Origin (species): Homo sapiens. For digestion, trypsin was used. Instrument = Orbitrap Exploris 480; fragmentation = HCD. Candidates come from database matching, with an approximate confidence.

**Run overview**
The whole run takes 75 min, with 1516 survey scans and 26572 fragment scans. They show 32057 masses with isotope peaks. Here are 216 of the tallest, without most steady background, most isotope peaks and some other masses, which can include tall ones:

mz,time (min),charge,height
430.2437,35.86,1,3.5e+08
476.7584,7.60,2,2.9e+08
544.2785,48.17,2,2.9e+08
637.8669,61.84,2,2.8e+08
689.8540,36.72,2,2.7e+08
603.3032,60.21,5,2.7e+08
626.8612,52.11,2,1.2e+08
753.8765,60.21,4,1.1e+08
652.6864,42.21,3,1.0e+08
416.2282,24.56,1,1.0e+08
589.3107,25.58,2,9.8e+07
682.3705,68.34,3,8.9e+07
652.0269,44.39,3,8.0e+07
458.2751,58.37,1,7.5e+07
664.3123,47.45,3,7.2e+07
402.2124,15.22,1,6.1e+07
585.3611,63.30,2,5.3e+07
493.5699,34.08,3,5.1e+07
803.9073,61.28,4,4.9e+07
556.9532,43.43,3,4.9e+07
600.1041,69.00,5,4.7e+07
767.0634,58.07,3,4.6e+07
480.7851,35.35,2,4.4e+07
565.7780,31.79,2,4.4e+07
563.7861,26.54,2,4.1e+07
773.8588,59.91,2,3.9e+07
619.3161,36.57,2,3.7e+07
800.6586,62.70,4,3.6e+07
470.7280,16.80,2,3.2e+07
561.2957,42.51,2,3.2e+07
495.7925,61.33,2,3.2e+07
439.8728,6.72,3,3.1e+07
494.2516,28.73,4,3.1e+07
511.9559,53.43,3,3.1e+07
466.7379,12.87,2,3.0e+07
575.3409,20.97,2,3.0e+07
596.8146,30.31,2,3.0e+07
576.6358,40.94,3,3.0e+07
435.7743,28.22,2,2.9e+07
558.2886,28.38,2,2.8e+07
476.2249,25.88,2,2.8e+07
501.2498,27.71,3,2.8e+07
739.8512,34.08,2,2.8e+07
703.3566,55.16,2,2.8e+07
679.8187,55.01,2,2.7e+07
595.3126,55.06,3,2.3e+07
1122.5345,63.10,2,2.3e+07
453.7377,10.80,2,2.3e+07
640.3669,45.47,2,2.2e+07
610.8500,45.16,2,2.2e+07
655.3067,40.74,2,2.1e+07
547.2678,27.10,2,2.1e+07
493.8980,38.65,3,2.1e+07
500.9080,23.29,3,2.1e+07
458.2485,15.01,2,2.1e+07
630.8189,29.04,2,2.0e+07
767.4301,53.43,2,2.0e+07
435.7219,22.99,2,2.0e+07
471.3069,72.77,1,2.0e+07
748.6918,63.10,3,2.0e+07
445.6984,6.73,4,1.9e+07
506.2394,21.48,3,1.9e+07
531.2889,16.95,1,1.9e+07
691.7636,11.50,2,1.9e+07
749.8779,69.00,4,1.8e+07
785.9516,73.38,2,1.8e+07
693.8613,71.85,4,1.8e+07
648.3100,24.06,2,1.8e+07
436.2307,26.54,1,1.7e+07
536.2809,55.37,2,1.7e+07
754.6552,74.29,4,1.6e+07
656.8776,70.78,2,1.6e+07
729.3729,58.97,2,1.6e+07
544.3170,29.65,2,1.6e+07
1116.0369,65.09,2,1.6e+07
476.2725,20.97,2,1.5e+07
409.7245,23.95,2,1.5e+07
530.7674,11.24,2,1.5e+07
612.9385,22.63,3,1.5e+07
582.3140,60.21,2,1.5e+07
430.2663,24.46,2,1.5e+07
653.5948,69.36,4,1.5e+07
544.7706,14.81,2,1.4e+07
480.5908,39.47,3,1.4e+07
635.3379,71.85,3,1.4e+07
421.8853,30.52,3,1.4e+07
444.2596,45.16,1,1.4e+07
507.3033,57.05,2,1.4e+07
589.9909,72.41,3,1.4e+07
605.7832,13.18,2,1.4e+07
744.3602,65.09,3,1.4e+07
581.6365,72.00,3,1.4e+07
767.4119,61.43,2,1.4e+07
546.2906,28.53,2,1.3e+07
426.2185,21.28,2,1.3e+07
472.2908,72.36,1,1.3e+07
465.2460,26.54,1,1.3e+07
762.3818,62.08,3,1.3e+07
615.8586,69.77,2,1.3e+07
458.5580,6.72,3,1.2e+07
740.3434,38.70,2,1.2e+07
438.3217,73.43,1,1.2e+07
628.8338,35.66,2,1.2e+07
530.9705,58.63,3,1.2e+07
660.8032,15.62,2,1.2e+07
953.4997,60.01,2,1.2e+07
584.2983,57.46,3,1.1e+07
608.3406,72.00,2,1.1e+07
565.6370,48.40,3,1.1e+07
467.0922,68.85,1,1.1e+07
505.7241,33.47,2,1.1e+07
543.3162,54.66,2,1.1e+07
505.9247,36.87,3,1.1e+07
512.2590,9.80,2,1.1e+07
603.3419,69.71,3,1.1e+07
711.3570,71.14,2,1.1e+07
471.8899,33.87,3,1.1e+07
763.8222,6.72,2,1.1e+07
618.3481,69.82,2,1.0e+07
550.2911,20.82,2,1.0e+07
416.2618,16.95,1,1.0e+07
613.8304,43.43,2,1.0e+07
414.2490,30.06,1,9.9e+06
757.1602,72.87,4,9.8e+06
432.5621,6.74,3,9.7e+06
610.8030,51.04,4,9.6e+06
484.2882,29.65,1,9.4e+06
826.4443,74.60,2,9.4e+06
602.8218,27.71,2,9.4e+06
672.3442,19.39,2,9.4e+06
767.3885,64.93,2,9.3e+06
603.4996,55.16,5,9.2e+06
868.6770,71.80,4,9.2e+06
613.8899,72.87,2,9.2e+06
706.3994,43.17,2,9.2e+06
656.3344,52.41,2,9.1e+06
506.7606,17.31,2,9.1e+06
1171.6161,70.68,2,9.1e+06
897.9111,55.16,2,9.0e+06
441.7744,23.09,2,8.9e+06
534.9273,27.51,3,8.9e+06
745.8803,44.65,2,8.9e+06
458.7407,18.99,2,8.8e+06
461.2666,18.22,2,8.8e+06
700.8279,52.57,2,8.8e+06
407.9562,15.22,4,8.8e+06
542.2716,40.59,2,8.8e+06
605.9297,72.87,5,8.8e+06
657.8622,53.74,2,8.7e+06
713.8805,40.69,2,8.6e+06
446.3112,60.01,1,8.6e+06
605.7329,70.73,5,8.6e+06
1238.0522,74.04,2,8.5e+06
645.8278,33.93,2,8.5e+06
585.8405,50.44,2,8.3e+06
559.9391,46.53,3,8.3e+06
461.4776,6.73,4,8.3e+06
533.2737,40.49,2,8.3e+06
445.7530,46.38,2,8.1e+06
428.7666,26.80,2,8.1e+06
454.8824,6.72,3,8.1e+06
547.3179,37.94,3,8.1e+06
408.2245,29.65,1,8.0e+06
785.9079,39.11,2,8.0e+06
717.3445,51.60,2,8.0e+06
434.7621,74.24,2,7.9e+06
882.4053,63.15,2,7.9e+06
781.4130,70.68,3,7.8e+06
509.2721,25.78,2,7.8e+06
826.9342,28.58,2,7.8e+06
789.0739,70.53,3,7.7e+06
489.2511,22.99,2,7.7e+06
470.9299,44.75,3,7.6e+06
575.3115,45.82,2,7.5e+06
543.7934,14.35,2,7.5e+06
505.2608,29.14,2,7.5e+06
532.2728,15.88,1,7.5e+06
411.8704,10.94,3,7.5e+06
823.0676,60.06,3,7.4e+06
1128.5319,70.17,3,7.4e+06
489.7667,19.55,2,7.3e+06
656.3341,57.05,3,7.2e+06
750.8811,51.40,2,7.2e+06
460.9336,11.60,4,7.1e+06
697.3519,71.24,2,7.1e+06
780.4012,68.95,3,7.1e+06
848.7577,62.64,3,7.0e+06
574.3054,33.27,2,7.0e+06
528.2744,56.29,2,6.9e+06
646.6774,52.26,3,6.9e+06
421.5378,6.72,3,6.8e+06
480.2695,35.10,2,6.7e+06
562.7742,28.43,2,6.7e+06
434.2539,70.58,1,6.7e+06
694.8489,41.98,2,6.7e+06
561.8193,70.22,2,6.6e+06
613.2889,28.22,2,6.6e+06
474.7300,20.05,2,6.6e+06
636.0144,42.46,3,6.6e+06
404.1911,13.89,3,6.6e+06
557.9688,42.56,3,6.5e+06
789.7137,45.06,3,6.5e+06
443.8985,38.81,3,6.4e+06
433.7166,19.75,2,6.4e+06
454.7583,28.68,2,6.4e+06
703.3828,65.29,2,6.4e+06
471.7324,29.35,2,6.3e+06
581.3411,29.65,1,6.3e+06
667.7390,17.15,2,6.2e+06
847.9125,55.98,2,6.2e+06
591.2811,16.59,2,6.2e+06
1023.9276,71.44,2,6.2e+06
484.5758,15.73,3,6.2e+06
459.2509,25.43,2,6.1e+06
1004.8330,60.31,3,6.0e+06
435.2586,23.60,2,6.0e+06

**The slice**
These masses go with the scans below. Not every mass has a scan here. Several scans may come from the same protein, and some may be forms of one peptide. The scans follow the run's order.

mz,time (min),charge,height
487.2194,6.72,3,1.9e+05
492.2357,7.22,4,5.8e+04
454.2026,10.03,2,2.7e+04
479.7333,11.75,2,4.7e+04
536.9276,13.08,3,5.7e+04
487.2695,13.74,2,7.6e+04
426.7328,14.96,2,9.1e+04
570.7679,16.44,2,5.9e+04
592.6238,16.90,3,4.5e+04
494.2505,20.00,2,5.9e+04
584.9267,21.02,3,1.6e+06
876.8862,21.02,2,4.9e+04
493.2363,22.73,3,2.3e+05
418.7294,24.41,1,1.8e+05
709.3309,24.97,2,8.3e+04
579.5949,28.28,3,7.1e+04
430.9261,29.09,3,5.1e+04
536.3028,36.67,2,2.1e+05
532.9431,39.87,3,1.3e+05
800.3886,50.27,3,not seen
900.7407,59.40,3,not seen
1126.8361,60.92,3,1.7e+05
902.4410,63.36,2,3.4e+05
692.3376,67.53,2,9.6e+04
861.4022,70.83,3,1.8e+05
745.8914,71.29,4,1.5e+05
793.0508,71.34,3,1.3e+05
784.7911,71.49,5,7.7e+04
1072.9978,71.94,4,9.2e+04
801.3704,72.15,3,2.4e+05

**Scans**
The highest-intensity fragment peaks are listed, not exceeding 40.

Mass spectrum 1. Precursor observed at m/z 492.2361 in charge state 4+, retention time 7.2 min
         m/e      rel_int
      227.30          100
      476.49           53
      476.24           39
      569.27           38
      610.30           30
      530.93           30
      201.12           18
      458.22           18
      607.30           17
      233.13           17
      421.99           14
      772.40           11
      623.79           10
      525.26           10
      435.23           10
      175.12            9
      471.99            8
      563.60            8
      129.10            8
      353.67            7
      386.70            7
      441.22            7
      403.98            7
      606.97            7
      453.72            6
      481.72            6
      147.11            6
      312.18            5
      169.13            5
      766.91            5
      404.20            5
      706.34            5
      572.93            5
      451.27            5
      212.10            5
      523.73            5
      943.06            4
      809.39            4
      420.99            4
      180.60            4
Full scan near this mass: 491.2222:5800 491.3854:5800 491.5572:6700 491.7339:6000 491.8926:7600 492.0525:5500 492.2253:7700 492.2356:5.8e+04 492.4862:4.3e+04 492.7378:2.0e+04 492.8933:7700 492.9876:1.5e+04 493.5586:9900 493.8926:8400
Peptide call: M(+15.99)IDERQQELTHQEHR - very strong
Source protein: Vinculin (VCL, P18206)
Peak assignments: y1 = 175.12 | a2 = 233.13 | y2 = 312.18 | y5++ = 353.67 | y6++ = 404.20 | y3 = 441.22 | precursor-CH4SO++++ = 476.24 | precursor-CH4SO++++ iso1 = 476.49 | b8++ = 523.73 | y8++ = 525.26 | y12+++ = 530.93 | y14+++ = 606.97 | y5 = 706.34

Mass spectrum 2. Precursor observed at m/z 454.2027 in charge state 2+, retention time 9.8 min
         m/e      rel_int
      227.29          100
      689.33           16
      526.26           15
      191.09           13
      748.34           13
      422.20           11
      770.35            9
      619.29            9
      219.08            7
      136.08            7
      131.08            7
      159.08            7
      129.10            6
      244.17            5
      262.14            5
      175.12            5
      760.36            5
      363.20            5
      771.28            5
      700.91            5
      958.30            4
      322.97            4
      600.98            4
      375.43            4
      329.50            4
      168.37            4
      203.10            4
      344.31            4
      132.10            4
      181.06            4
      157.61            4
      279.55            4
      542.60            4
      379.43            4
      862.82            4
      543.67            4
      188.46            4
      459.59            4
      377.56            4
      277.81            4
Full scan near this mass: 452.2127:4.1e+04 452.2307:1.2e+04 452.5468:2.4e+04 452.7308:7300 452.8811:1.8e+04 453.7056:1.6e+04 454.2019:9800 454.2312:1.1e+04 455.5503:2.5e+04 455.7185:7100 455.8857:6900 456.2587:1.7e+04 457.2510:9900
Peptide call: M(+15.99)AYYTSR - very strong
Source protein: Collagen alpha-1(XVI) chain (COL16A1, Q07092)
Peak assignments: imm(Y) = 136.08 | y1 = 175.12 | a2 = 191.09 | b2 = 219.08 | y3 = 363.20 | precursor-CH4SO++ = 422.20 | y4 = 526.26 | y5 = 689.33 | y6 = 760.36

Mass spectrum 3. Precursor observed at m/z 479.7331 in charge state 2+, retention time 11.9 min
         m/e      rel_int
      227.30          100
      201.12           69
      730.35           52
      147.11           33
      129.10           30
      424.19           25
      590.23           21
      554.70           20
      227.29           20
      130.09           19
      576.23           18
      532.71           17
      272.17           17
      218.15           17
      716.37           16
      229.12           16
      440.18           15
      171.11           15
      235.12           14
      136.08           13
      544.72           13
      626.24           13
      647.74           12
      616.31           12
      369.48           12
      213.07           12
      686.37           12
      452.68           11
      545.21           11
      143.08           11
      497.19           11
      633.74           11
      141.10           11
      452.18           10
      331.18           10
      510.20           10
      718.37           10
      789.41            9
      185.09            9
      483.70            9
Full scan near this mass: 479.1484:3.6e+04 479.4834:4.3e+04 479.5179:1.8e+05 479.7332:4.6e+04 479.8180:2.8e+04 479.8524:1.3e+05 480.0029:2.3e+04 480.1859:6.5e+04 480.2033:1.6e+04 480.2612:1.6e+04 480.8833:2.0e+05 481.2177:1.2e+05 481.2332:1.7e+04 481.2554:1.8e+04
Peptide call: DLNTNEPR - strong
Source protein: Spectrin alpha chain, erythrocytic 1 (SPTA1, P02549)
Peak assignments: a2 = 201.12 | b2 = 229.12 | y2 = 272.17 | y5 = 616.31 | y6 = 730.35

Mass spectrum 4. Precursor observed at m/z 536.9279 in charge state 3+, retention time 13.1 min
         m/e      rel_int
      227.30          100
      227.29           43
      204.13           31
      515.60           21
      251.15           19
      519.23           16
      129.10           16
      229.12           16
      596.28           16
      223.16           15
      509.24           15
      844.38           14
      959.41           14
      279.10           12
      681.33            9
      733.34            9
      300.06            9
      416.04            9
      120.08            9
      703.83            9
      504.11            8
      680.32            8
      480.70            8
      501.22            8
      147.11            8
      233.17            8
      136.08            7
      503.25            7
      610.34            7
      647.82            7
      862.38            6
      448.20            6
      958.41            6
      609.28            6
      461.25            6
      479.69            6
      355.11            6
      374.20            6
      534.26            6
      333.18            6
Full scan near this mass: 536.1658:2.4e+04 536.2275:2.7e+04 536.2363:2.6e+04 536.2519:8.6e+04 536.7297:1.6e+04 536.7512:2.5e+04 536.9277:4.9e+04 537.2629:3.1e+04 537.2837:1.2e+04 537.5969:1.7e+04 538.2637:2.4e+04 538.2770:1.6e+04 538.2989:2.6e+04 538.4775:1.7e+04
Peptide call: HLVIM(+15.99)HEEGEVDGK - very strong
Source protein: Vinculin (VCL, P18206)
Peak assignments: y1-H2O = 129.10 | y1 = 147.11 | y2 = 204.13 | a2 = 223.16 | b2 = 251.15 | b6++ = 374.20 | b8++ = 503.25 | precursor-CH4SO+++ = 515.60 | b10++ = 596.28 | b5 = 610.34 | y7 = 733.34 | y8 = 862.38

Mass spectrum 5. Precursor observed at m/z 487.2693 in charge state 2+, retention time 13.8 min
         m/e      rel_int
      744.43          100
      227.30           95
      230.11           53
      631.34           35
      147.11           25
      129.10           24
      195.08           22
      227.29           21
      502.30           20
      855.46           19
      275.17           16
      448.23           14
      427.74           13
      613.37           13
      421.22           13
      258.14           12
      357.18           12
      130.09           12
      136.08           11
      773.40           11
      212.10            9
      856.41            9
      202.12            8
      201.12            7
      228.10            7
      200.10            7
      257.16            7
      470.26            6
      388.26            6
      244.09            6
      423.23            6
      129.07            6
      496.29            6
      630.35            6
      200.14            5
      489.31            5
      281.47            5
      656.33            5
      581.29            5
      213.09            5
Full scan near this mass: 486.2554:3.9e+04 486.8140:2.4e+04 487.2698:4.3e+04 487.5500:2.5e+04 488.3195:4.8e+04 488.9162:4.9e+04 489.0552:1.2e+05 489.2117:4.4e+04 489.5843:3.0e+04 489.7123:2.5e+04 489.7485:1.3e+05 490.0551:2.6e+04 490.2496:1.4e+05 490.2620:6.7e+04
Peptide call: TQLENIQK - very strong
Source protein: Spectrin alpha chain, erythrocytic 1 (SPTA1, P02549)
Peak assignments: y1-H2O = 129.10 | y1-NH3 = 130.09 | y1 = 147.11 | a2 = 202.12 | b2-H2O = 212.10 | b2-NH3 = 213.09 | b2 = 230.11 | int(EN) = 244.09 | y2-H2O = 257.16 | y2-NH3 = 258.14 | y2 = 275.17 | int(LEN) = 357.18 | y3 = 388.26 | y7-H2O++ = 427.74 | int(LENI) = 470.26 | y4 = 502.30 | y5 = 631.34 | y6 = 744.43 | y7-NH3 = 855.46

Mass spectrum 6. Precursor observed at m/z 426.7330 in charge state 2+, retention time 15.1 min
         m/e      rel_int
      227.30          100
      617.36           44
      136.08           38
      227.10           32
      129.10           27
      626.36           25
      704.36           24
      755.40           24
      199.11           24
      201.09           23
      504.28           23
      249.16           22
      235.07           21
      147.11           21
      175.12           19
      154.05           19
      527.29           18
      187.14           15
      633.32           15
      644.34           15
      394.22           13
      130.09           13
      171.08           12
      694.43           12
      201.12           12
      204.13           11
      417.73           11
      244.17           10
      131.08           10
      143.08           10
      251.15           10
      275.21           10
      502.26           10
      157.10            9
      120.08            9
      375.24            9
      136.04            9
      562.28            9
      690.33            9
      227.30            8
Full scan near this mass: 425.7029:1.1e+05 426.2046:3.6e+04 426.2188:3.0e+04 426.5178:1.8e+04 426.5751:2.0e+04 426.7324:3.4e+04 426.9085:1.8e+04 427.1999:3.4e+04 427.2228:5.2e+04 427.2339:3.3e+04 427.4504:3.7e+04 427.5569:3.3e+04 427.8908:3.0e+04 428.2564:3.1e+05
Peptide call: KDLFSSR - weak
Source protein: E3 ubiquitin-protein ligase TRAIP (TRAIP, Q9BWF2), if the peptide is right
Peak assignments: imm(F) = 120.08 | y1 = 175.12 | b2-NH3 = 227.10 | precursor-H2O++ = 417.73 | b4 = 504.28

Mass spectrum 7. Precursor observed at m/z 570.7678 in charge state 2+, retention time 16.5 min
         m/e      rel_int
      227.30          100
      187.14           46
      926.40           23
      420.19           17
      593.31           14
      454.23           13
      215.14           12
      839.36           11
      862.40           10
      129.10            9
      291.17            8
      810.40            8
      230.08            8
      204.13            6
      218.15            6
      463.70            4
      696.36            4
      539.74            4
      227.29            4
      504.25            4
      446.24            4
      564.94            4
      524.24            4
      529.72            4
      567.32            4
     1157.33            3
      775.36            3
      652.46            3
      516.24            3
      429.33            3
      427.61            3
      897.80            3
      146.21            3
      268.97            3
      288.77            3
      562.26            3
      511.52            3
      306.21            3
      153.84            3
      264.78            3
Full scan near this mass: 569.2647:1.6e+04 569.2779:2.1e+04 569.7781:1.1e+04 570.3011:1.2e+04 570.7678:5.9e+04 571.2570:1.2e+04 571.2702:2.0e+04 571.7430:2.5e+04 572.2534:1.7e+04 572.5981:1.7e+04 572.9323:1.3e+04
Peptide call: TISPM(+31.99)VM(+15.99)DAK - weak
Source protein: Vinculin (VCL, P18206), if the peptide is right
Peak assignments: y1-H2O = 129.10 | a2 = 187.14 | b2 = 215.14 | y2 = 218.15 | y7++ = 420.19 | y8++ = 463.70 | b5 = 562.26 | y7-CH4SO = 775.36 | y7 = 839.36 | y8-CH4SO = 862.40 | y8 = 926.40

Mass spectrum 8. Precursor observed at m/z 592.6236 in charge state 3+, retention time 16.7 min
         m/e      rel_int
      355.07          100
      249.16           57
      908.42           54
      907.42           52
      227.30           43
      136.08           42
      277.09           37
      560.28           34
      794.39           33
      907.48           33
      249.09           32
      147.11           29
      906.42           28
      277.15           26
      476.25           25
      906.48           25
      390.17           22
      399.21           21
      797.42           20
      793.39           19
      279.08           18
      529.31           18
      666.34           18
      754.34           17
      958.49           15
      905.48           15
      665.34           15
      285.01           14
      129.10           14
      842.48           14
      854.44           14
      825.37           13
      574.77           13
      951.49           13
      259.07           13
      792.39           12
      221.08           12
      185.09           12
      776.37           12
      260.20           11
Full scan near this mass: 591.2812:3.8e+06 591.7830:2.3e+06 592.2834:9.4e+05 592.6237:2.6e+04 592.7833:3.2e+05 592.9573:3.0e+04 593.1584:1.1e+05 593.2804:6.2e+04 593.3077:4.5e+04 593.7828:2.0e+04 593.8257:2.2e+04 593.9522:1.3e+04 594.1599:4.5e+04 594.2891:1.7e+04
Peptide call: APEQEQAAPGPAAGGEAPK - strong
Source protein: Brain acid soluble protein 1 (BASP1, P80723)
Peak assignments: y1-H2O = 129.10 | y1 = 147.11 | y9++ = 399.21 | y11++ = 476.25 | b7 = 754.34 | y9 = 797.42 | b8 = 825.37 | y10 = 854.44 | y11 = 951.49

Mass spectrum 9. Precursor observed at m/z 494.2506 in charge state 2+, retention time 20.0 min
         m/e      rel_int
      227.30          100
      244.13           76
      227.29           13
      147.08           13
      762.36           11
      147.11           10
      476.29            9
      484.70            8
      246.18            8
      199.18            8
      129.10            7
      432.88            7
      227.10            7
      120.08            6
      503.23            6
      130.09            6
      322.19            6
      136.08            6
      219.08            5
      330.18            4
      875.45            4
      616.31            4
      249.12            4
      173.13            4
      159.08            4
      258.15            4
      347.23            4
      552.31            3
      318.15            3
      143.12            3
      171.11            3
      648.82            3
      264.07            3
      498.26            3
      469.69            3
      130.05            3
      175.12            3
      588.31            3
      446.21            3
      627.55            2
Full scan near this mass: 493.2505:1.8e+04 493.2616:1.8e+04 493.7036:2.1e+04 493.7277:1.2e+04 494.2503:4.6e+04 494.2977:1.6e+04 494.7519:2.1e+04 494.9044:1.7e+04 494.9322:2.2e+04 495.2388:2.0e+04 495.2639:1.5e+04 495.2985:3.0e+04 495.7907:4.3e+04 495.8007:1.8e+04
Peptide call: VAM(+15.99)ANIQPQ - very strong
Source protein: Vinculin (VCL, P18206)
Peak assignments: y1-NH3 = 130.05 | a2 = 143.12 | y1 = 147.08 | b2 = 171.11 | y2-NH3 = 227.10 | y2 = 244.13 | b3 = 318.15 | int(M(+15.99)ANI) = 446.21 | b5 = 503.23 | b6-CH4SO = 552.31 | a6 = 588.31 | b6 = 616.31

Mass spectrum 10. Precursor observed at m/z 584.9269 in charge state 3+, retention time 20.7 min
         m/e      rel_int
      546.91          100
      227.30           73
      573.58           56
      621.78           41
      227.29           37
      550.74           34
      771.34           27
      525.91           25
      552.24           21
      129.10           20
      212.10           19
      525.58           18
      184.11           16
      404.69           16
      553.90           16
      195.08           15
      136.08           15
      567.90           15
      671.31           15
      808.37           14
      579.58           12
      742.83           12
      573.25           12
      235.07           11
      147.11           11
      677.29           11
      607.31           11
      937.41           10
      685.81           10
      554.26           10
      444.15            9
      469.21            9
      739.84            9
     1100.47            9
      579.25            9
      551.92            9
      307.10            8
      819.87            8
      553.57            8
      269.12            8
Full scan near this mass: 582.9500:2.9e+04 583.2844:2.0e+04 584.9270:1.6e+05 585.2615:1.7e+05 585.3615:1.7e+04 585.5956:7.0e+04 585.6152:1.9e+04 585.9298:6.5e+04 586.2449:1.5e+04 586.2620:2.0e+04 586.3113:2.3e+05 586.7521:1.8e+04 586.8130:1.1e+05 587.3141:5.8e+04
Peptide call: NPGNQAAYEHFETM(+15.99)K - very strong
Source protein: Vinculin (VCL, P18206)
Peak assignments: y1-H2O = 129.10 | imm(Y) = 136.08 | y1 = 147.11 | a2 = 184.11 | b2-NH3 = 195.08 | b2 = 212.10 | b3 = 269.12 | y6++ = 404.69 | y7++ = 469.21 | y14+++ = 546.91 | y8++ = 550.74 | precursor-NH3+++ = 579.25 | precursor-NH3+++ iso1 = 579.58 | y5-CH4SO = 607.31 | y10++ = 621.78 | y5 = 671.31 | y11-NH3++ = 677.29 | y11++ = 685.81 | y12++ = 742.83 | y13++ = 771.34 | y6 = 808.37 | y14++ = 819.87 | y7 = 937.41 | y8 = 1100.47

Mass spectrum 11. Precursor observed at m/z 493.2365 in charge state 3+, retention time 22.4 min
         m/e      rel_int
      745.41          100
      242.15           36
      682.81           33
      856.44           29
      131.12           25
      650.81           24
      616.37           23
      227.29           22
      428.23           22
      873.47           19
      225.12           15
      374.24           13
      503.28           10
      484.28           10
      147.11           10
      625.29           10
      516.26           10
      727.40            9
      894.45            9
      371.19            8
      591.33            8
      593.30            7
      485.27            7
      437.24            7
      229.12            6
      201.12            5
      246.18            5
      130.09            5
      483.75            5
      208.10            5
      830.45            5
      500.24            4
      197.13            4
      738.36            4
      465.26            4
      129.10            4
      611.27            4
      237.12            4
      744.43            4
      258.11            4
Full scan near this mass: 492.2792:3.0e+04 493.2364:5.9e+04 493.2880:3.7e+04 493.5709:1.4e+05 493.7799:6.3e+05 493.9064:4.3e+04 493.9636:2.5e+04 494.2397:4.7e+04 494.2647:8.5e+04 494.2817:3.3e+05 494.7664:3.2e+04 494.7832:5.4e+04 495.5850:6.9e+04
Peptide call: IDAM(+15.99)HGVM(+15.99)GPYVR - very strong
Source protein: Phosphoglucomutase-like protein 5 (PGM5, Q15124)
Peak assignments: a2 = 201.12 | b2 = 229.12 | y9++ = 516.26 | y5 = 591.33 | y11-CH4SO++ = 593.30 | y11++ = 625.29 | y12-CH4SO++ = 650.81 | y12++ = 682.81 | y6 = 738.36 | y8-CH4SO = 830.45 | y8 = 894.45

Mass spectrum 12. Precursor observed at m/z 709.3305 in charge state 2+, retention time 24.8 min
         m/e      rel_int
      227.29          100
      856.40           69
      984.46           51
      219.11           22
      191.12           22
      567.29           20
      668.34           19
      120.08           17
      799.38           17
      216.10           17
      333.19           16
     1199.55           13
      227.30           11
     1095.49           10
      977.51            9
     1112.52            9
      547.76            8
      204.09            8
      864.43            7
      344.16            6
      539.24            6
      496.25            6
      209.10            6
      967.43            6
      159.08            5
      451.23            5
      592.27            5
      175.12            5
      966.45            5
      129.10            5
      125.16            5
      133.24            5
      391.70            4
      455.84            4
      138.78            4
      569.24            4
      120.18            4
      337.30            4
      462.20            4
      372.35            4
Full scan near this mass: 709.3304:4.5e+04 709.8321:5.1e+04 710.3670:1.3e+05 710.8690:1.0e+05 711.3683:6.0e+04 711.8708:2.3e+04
Peptide call: FASQQGMTAYGTR - very strong
Source protein: Calponin-1 (CNN1, P51911)
Peak assignments: imm(F) = 120.08 | int(AS) = 159.08 | y1 = 175.12 | a2 = 191.12 | int(SQ) = 216.10 | b2 = 219.11 | y3 = 333.19 | int(SQQ) = 344.16 | y4 = 496.25 | y10-H2O++ = 547.76 | y5 = 567.29 | y6 = 668.34 | y7 = 799.38 | y8 = 856.40 | y9-H2O = 966.45 | y9-NH3 = 967.43 | y9 = 984.46 | y10-NH3 = 1095.49 | y10 = 1112.52 | y11 = 1199.55

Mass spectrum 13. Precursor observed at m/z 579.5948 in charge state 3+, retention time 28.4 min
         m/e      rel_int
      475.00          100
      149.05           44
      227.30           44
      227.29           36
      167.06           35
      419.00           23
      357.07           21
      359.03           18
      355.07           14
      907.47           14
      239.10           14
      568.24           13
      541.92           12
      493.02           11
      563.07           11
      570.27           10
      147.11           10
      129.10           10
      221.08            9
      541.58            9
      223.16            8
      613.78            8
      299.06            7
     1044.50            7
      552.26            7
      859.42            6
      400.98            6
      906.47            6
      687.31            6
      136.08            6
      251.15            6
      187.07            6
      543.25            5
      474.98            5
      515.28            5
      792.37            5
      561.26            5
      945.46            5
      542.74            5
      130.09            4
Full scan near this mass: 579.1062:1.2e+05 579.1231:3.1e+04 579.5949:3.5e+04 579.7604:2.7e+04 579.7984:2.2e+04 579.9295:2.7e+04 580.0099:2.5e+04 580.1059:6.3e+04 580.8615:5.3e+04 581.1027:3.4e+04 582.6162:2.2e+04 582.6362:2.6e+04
Relative to scan 10, the neutral mass is about 16.00 Da lighter. Recurring here: that scan's y1. Moved by the same mass, divided by the ion's charge: scan 10's y6 to 792.37, y8++ to 542.74, y10++ to 613.78, y14+++ to 541.58.
Peptide call: NPGNQAAYEHFETMK - strong
Source protein: Vinculin (VCL, P18206)
Peak assignments: y1-H2O = 129.10 | y1-NH3 = 130.09 | imm(Y) = 136.08 | y1 = 147.11 | y14+++ = 541.58 | y14+++ iso1 = 541.92 | y8++ = 542.74 | y8++ iso1 = 543.25 | y10++ = 613.78 | y6 = 792.37

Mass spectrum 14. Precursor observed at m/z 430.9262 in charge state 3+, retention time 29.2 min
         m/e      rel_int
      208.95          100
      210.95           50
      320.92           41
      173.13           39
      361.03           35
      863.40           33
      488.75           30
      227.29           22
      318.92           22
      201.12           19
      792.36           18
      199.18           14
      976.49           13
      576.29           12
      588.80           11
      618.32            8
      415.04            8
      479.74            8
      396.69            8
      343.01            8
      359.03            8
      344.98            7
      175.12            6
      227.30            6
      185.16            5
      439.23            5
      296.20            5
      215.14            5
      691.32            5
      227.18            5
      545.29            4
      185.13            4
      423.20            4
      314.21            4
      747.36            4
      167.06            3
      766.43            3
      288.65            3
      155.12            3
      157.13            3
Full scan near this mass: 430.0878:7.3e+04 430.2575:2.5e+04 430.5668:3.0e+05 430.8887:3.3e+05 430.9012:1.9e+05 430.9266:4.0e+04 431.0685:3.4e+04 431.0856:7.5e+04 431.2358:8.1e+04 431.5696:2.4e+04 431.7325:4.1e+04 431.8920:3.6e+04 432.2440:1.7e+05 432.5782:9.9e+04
Peptide call: LVNVVLGAHNVR - weak
Source protein: Myeloblastin (PRTN3, P24158), if the peptide is right
Peak assignments: y1 = 175.12 | a2 = 185.16 | y7 = 766.43
Probable co-eluting peptide: LSIIATDHTYR [z=3] - b2 = 201.12 | b3 = 314.21 | y3 = 439.23 | y4 = 576.29 | y5 = 691.32 | y6 = 792.36 | y7 = 863.40 | y8 = 976.49

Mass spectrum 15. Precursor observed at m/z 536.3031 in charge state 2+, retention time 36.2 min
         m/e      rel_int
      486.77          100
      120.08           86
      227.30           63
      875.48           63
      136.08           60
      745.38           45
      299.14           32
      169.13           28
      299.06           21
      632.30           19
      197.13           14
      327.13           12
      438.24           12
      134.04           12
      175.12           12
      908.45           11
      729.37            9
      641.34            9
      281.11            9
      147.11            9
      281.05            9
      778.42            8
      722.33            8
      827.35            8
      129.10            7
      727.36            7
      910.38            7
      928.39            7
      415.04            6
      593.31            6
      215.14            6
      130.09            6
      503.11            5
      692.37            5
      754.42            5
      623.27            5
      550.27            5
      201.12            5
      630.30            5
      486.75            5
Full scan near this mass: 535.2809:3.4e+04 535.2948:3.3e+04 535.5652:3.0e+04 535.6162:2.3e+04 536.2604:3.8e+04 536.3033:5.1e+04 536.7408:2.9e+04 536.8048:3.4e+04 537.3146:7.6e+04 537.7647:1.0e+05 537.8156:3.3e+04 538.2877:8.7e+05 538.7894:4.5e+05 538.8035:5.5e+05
Peptide call: VPPFTFHVK - very strong
Source protein: Caveolae-associated protein 1 (CAVIN1, Q6NZI2)
Peak assignments: imm(F) = 120.08 | y1-H2O = 129.10 | y1-NH3 = 130.09 | y1 = 147.11 | a2 = 169.13 | b2 = 197.13 | y7++ = 438.24 | y8++ = 486.77 | int(PFTFH) = 630.30 | int(PPFTFH) = 727.36 | int(PFTFHV) = 729.37 | y6 = 778.42 | y7 = 875.48

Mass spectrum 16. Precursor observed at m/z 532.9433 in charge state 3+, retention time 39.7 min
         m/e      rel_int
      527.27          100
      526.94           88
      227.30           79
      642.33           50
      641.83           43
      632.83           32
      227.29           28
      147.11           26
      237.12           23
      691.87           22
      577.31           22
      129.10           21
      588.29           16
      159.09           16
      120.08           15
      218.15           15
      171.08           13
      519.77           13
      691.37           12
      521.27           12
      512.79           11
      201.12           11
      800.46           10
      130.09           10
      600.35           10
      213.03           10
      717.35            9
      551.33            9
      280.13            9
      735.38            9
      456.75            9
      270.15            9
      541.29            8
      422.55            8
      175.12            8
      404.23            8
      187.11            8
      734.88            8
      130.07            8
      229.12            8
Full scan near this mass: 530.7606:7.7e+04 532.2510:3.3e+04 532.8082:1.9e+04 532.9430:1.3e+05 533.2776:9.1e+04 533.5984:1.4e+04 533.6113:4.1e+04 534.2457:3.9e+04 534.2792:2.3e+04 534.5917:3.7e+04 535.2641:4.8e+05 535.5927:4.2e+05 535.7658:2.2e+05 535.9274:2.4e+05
Peptide call: QSVEEIVRDHWAK - very strong
Source protein: Phosphoglucomutase-like protein 5 (PGM5, Q15124)
Peak assignments: y1-H2O = 129.10 | y1-NH3 = 130.09 | y1 = 147.11 | imm(W) = 159.09 | int(SV) = 187.11 | y2-NH3 = 201.12 | y2 = 218.15 | int(VE) = 229.12 | y3 = 404.23 | y8++ = 512.79 | b9-H2O++ = 519.77 | precursor-H2O+++ = 526.94 | precursor-H2O+++ iso1 = 527.27 | y4 = 541.29 | y9++ = 577.31 | b10-H2O++ = 588.29 | y10-H2O++ = 632.83 | y10++ = 641.83 | y10++ iso1 = 642.33 | y11++ = 691.37 | y12++ = 734.88 | y12++ iso1 = 735.38

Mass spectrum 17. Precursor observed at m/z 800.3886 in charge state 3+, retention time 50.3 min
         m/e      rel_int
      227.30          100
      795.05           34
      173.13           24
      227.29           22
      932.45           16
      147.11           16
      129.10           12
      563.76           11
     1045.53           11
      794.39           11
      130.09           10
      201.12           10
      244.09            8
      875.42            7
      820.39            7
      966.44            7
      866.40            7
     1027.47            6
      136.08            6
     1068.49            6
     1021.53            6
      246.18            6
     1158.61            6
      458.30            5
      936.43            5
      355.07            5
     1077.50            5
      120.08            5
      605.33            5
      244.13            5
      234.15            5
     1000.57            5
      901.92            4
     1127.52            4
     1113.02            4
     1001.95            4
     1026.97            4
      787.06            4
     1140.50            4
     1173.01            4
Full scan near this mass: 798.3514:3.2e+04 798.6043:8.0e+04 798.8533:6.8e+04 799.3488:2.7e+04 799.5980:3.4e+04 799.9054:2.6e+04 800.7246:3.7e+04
Peptide call: GEVVRDFEIIDNHDYSYTVK - very strong
Source protein: Filamin-C (FLNC, Q14315)
Peak assignments: imm(F) = 120.08 | y1-H2O = 129.10 | y1-NH3 = 130.09 | imm(Y) = 136.08 | y1 = 147.11 | y2 = 246.18 | y9++ = 563.76 | precursor-H2O+++ = 794.39 | b14++ = 820.39 | y7 = 875.42 | b15++ = 901.92 | b8 = 932.45 | b16-H2O++ = 936.43 | b17++ = 1026.97 | b17++ iso1 = 1027.47 | b9 = 1045.53 | b18-H2O++ = 1068.49 | b18++ = 1077.50 | b10 = 1158.61

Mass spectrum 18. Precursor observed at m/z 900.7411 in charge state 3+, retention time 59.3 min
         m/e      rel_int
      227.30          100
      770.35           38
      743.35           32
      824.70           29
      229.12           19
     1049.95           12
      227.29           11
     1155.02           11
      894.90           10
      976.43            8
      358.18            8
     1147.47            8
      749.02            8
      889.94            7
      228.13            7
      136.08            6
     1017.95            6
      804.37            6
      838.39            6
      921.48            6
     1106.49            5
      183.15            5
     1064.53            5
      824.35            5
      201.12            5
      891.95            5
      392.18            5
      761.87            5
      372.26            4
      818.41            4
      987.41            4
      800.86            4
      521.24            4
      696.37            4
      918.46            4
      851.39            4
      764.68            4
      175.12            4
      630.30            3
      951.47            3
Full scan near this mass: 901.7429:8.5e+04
Peptide call: VEYPIM(+15.99)YSTDPENGHIFN(+0.98)C(+57.02)IQR - weak; or VEYPIM(+15.99)YSTDPENGHIFNC(+57.02)IQ(+0.98)R - very weak
Same sequence; the site is what is uncertain.
Source protein: Glutathione S-transferase 3, mitochondrial (MGST3, O14880)
Peak assignments, assuming the first: imm(Y) = 136.08 | y1 = 175.12 | a2 = 201.12 | b2 = 229.12 | int(PIM(+15.99)) = 358.18 | b3 = 392.18 | int(YPIM(+15.99)) = 521.24 | y10++ = 630.30 | y12++ = 743.35 | y19+++ = 770.35 | y13++ = 800.86 | y20+++ = 824.70 | y6 = 838.39 | y14++ = 851.39 | y15++ = 894.90 | y7 = 951.47 | y16++ = 976.43 | y17-CH4SO++ = 1017.95 | y17++ = 1049.95 | y18++ = 1106.49 | y19++ = 1155.02

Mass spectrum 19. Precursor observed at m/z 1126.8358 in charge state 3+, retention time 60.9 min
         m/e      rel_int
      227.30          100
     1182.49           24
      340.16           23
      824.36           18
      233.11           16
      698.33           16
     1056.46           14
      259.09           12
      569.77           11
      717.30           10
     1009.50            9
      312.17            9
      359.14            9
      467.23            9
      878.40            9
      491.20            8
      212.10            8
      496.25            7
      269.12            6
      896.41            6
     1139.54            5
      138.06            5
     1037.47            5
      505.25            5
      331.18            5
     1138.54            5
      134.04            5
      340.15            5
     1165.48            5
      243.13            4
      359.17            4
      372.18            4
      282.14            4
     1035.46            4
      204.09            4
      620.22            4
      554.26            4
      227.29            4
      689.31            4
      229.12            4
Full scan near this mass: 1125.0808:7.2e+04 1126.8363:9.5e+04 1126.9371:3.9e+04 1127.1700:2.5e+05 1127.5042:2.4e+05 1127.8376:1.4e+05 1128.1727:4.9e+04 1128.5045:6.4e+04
Peptide call: LYQSAGGM(+15.99)PGGM(+15.99)PGGFPGGGAPPSGGASSGPTIEEVD - weak
Source protein: Heat shock cognate 71 kDa protein (HSPA8, P11142), if the peptide is right
Peak assignments: y1 = 134.04 | y2 = 233.11 | y4 = 491.20 | b8 = 824.36 | b11 = 1035.46 | b12 = 1182.49

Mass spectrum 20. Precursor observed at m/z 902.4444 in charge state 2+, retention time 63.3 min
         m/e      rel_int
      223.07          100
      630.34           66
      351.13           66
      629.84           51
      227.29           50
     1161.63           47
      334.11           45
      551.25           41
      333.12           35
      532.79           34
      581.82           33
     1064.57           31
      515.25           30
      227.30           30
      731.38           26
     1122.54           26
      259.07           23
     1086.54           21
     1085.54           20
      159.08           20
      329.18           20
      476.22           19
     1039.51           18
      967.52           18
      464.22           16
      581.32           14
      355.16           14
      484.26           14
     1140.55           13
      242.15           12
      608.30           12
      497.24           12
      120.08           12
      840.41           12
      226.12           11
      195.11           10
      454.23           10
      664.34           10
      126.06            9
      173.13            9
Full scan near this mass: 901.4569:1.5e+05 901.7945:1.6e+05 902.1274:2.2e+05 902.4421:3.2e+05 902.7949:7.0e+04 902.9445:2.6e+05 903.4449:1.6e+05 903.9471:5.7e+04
Peptide call: LGTDQPLDQATISLQM(+15.99)G - very strong
Source protein: Calponin-1 (CNN1, P51911)
Peak assignments: y2-CH4SO = 159.08 | y2 = 223.07 | int(SLQ) = 329.18 | y3-H2O = 333.12 | y3-NH3 = 334.11 | y3 = 351.13 | int(DQPL) = 454.23 | y4 = 464.22 | int(SLQM(+15.99)) = 476.22 | b5-H2O = 497.24 | b5 = 515.25 | y5 = 551.25 | y6 = 664.34 | b8 = 840.41 | b10 = 1039.51 | b11-H2O = 1122.54 | b11 = 1140.55

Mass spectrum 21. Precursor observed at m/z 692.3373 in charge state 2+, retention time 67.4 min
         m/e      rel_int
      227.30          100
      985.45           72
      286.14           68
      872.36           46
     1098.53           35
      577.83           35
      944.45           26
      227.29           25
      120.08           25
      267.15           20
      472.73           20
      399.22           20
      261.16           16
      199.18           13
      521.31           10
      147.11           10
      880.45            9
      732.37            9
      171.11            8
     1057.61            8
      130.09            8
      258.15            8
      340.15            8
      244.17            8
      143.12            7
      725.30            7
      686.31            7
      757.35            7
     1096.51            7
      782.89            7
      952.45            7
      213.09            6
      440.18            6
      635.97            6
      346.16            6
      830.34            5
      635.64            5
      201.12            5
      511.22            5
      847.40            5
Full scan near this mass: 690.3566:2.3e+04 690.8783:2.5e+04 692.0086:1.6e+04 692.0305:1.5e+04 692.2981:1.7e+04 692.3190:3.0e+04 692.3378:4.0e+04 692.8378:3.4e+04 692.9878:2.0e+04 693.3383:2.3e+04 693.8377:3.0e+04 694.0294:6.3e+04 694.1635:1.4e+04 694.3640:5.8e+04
Peptide call: DGIILC(+119.00)EFINK - strong
Source protein: Calponin-1 (CNN1, P51911)
Peak assignments: imm(F) = 120.08 | y1-NH3 = 130.09 | int(GI-CO) = 143.12 | y1 = 147.11 | int(GI) = 171.11 | a3 = 258.15 | y2 = 261.16 | b3 = 286.14 | b4 = 399.22 | y4 = 521.31 | y6 = 872.36 | y7 = 985.45 | y8 = 1098.53

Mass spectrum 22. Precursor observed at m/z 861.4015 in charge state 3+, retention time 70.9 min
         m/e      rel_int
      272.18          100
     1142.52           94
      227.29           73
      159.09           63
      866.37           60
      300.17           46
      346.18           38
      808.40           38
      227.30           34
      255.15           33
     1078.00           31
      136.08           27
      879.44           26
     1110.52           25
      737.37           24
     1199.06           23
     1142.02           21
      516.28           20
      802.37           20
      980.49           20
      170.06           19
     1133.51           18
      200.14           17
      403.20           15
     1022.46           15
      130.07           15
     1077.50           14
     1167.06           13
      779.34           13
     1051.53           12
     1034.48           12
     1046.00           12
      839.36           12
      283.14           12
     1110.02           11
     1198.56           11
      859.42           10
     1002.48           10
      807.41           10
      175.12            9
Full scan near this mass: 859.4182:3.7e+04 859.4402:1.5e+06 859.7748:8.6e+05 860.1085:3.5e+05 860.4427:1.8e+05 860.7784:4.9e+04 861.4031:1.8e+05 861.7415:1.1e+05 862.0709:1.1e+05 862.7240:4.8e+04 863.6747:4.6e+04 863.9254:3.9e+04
Peptide call: WLESYLLHLEEM(+15.99)GVSEEM(+15.99)QAR - strong
Source protein: Prostacyclin synthase (PTGIS, Q16647)
Peak assignments: imm(Y) = 136.08 | imm(W) = 159.09 | y1 = 175.12 | a2 = 272.18 | b2 = 300.17 | y6 = 779.34 | y7-CH4SO = 802.37 | y14++ = 839.36 | y7 = 866.37 | y9 = 1022.46 | y18++ = 1077.50 | y18++ iso1 = 1078.00 | y19-CH4SO++ = 1110.02 | y19-CH4SO++ iso1 = 1110.52 | y19-NH3++ = 1133.51 | y19++ = 1142.02 | y20++ = 1198.56 | y20++ iso1 = 1199.06

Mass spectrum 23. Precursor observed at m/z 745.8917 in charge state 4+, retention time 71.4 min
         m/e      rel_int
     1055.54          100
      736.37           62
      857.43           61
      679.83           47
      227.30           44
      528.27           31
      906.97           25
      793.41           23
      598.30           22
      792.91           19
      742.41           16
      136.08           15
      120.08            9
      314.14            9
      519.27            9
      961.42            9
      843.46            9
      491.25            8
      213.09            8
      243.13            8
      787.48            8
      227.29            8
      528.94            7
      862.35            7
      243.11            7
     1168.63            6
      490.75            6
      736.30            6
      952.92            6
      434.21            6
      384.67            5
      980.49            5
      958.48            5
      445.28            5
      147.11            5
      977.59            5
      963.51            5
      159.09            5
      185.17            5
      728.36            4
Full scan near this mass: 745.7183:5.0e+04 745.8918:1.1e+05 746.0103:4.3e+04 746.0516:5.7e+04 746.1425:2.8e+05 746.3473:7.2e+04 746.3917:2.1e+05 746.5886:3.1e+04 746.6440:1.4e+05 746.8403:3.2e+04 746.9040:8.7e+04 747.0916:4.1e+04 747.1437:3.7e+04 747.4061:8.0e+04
Peptide call: HRDFPDVISGAYIIEVIPDTPAEAGGLK - very strong
Source protein: Serine protease HTRA1 (HTRA1, Q92743)
Peak assignments: imm(F) = 120.08 | imm(Y) = 136.08 | y1 = 147.11 | int(PD) = 213.09 | int(IE) = 243.13 | int(PDT) = 314.14 | b6++ = 384.67 | b7++ = 434.21 | y5 = 445.28 | b8++ = 490.75 | b13+++ = 491.25 | y11-H2O++ = 519.27 | y11++ = 528.27 | b14+++ = 528.94 | b11++ = 598.30 | b12++ = 679.83 | b13++ = 736.37 | y8 = 742.41 | b14++ = 792.91 | b14++ iso1 = 793.41 | y9 = 843.46 | b15++ = 857.43 | b16++ = 906.97 | y10 = 958.48 | b17++ = 963.51 | b8 = 980.49 | y11 = 1055.54 | y12 = 1168.63

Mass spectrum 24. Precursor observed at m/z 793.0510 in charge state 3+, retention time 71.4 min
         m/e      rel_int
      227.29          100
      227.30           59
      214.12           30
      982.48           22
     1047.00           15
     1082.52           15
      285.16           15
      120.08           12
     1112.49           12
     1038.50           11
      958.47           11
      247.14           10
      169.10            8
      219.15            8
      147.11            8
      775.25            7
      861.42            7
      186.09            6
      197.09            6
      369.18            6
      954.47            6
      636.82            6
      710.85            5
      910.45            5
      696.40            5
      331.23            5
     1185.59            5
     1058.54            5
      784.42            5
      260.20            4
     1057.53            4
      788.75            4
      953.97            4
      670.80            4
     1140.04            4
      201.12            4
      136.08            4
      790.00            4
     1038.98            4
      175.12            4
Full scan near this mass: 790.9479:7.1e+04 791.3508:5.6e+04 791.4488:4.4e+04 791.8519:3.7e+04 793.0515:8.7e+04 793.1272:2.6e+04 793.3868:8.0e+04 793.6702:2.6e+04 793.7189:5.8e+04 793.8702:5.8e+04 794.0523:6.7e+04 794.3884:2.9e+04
Peptide call: unknown

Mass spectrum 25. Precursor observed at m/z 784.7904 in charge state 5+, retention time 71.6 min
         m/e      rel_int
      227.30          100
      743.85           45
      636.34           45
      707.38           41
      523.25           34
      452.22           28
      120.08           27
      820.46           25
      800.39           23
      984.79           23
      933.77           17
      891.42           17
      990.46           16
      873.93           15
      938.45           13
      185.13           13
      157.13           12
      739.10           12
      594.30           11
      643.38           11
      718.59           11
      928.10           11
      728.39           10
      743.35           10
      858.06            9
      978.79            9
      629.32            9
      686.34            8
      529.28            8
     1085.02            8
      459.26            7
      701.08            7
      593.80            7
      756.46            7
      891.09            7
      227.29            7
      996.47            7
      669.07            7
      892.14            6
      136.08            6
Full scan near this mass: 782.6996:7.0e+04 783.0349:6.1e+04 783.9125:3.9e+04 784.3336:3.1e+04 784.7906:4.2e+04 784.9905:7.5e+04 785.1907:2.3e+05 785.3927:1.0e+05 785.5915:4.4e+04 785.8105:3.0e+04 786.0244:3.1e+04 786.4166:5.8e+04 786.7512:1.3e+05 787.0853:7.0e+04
Peptide call: YGVKPHDIFEANDLFENTN(+0.98)HTQVQSTLLALASM(+15.99)AK - very weak; or YGVKPHDIFEANDLFEN(+0.98)TNHTQVQSTLLALASM(+15.99)AK - very weak; or YGVKPHDIFEANDLFENTNHTQVQ(+0.98)STLLALASM(+15.99)AK - very weak; or YGVKPHDIFEANDLFENTNHTQ(+0.98)VQSTLLALASM(+15.99)AK - very weak
Same sequence; the site is what is uncertain.
Source protein: Calponin-1 (CNN1, P51911)
Peak assignments, assuming the first: imm(F) = 120.08 | imm(Y) = 136.08 | int(LA-CO) = 157.13 | int(LA) = 185.13 | y4 = 452.22 | y5-CH4SO = 459.26 | y5 = 523.25 | b9++ = 529.28 | b10++ = 593.80 | b11++ = 629.32 | y6 = 636.34 | y7-CH4SO = 643.38 | b12++ = 686.34 | y7 = 707.38 | b13++ = 743.85 | y8-CH4SO = 756.46 | b14++ = 800.39 | y8 = 820.46 | b22+++ = 858.06 | b15++ = 873.93 | b23+++ = 891.09 | b23+++ iso1 = 891.42 | b24+++ = 933.77 | b16++ = 938.45 | b26+++ = 996.47

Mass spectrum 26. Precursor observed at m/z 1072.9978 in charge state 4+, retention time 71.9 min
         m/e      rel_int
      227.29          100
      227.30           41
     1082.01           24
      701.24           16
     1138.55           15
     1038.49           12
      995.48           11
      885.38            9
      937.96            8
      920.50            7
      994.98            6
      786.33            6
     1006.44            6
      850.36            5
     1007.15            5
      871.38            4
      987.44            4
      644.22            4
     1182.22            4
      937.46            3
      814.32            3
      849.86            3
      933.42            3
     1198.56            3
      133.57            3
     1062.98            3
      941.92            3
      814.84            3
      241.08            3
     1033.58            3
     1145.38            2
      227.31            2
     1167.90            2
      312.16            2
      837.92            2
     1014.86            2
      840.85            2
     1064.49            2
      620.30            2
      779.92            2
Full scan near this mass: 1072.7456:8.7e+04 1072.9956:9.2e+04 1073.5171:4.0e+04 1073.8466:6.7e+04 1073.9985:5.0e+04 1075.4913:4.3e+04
Peptide call: EGEELGEGERPEEDAAALELSSDEAVEVEEVIEESRAER as its M+2 isotope - weak
Source protein: Caveolae-associated protein 1 (CAVIN1, Q6NZI2), if the peptide is right
Peak assignments: b16-H2O++ = 840.85 | b16++ = 849.86 | b16++ iso1 = 850.36 | b17++ = 885.38 | y16++ = 937.46 | y16++ iso1 = 937.96 | b18++ = 941.92 | y17++ = 994.98 | y17++ iso1 = 995.48 | b19++ = 1006.44 | y18++ = 1038.49 | b20++ = 1062.98 | y19++ = 1082.01 | y20++ = 1138.55

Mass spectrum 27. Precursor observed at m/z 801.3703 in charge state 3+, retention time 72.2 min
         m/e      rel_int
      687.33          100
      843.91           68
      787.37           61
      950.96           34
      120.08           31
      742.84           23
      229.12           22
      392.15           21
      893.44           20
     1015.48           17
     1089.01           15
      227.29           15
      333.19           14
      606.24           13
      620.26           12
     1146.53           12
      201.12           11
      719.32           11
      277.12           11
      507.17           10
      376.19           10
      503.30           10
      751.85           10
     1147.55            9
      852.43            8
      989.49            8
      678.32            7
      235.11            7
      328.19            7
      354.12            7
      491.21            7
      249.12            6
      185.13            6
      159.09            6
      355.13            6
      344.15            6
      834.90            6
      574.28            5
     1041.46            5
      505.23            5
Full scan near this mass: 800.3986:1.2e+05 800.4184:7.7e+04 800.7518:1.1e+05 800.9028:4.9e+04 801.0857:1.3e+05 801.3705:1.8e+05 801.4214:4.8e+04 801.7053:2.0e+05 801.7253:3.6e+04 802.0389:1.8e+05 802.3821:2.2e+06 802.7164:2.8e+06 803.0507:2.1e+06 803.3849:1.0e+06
Peptide call: EENVGLHQTLDQTLNELNC(+119.00)I - very weak
Source protein: Tropomyosin alpha-4 chain (TPM4, P67936), if the peptide is right
Peak assignments: y2 = 354.12 | b3-H2O = 355.13 | y17++ = 1015.48

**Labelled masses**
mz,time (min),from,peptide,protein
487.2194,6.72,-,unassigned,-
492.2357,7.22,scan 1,M(+15.99)IDERQQELTHQEHR,VCL
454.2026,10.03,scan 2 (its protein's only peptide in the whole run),M(+15.99)AYYTSR,COL16A1 (rests on one peptide)
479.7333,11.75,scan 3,DLNTNEPR,SPTA1
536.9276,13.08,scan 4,HLVIM(+15.99)HEEGEVDGK,VCL
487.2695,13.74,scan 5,TQLENIQK,SPTA1
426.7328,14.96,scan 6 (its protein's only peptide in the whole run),KDLFSSR (uncertain),"TRAIP, if the peptide is right (rests on one peptide)"
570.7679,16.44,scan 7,TISPM(+31.99)VM(+15.99)DAK (only a guess),"VCL, if the peptide is right"
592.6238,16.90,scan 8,APEQEQAAPGPAAGGEAPK,BASP1
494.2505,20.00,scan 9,VAM(+15.99)ANIQPQ,VCL
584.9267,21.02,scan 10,NPGNQAAYEHFETM(+15.99)K,VCL
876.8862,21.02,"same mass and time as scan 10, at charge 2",NPGNQAAYEHFETM(+15.99)K,VCL
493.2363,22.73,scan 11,IDAM(+15.99)HGVM(+15.99)GPYVR,PGM5
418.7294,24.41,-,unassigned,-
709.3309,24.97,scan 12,FASQQGMTAYGTR,CNN1
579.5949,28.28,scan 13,NPGNQAAYEHFETMK,VCL
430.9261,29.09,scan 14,LVNVVLGAHNVR (uncertain),"PRTN3, if the peptide is right"
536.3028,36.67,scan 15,VPPFTFHVK,CAVIN1
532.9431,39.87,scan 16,QSVEEIVRDHWAK,PGM5
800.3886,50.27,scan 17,GEVVRDFEIIDNHDYSYTVK,FLNC
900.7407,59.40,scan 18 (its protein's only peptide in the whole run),VEYPIM(+15.99)YSTDPENGHIFN(+0.98)C(+57.02)IQR (site uncertain),MGST3 (rests on one peptide)
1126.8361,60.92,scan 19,LYQSAGGM(+15.99)PGGM(+15.99)PGGFPGGGAPPSGGASSGPTIEEVD (uncertain),"HSPA8, if the peptide is right"
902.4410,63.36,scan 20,LGTDQPLDQATISLQM(+15.99)G,CNN1
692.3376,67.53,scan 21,DGIILC(+119.00)EFINK,CNN1
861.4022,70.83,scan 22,WLESYLLHLEEM(+15.99)GVSEEM(+15.99)QAR,PTGIS
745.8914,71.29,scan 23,HRDFPDVISGAYIIEVIPDTPAEAGGLK,HTRA1
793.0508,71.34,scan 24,unassigned,-
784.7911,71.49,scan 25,YGVKPHDIFEANDLFENTN(+0.98)HTQVQSTLLALASM(+15.99)AK (site uncertain),CNN1
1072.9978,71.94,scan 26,EGEELGEGERPEEDAAALELSSDEAVEVEEVIEESRAER as its M+2 isotope (uncertain),"CAVIN1, if the peptide is right"
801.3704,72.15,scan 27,EENVGLHQTLDQTLNELNC(+119.00)I (only a guess),"TPM4, if the peptide is right"

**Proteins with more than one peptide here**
- Scans 1, 4, 9, 10 and 13: 4 peptides of Vinculin (VCL, P18206). These scans cover residues 22-35, 174-188, 685-699 and 739-747 of its 1134 residues. Scan 7 may belong here too.
- Scans 3 and 5: 2 peptides of Spectrin alpha chain, erythrocytic 1 (SPTA1, P02549). These scans cover residues 635-642 and 1126-1133 of its 2419 residues.
- Scans 11 and 16: 2 peptides of Phosphoglucomutase-like protein 5 (PGM5, Q15124). These scans cover residues 227-239 and 412-424 of its 567 residues.
- Scans 12, 20, 21 and 25: 4 peptides of Calponin-1 (CNN1, P51911). These scans cover residues 56-66, 98-132, 173-185 and 193-209 of its 297 residues.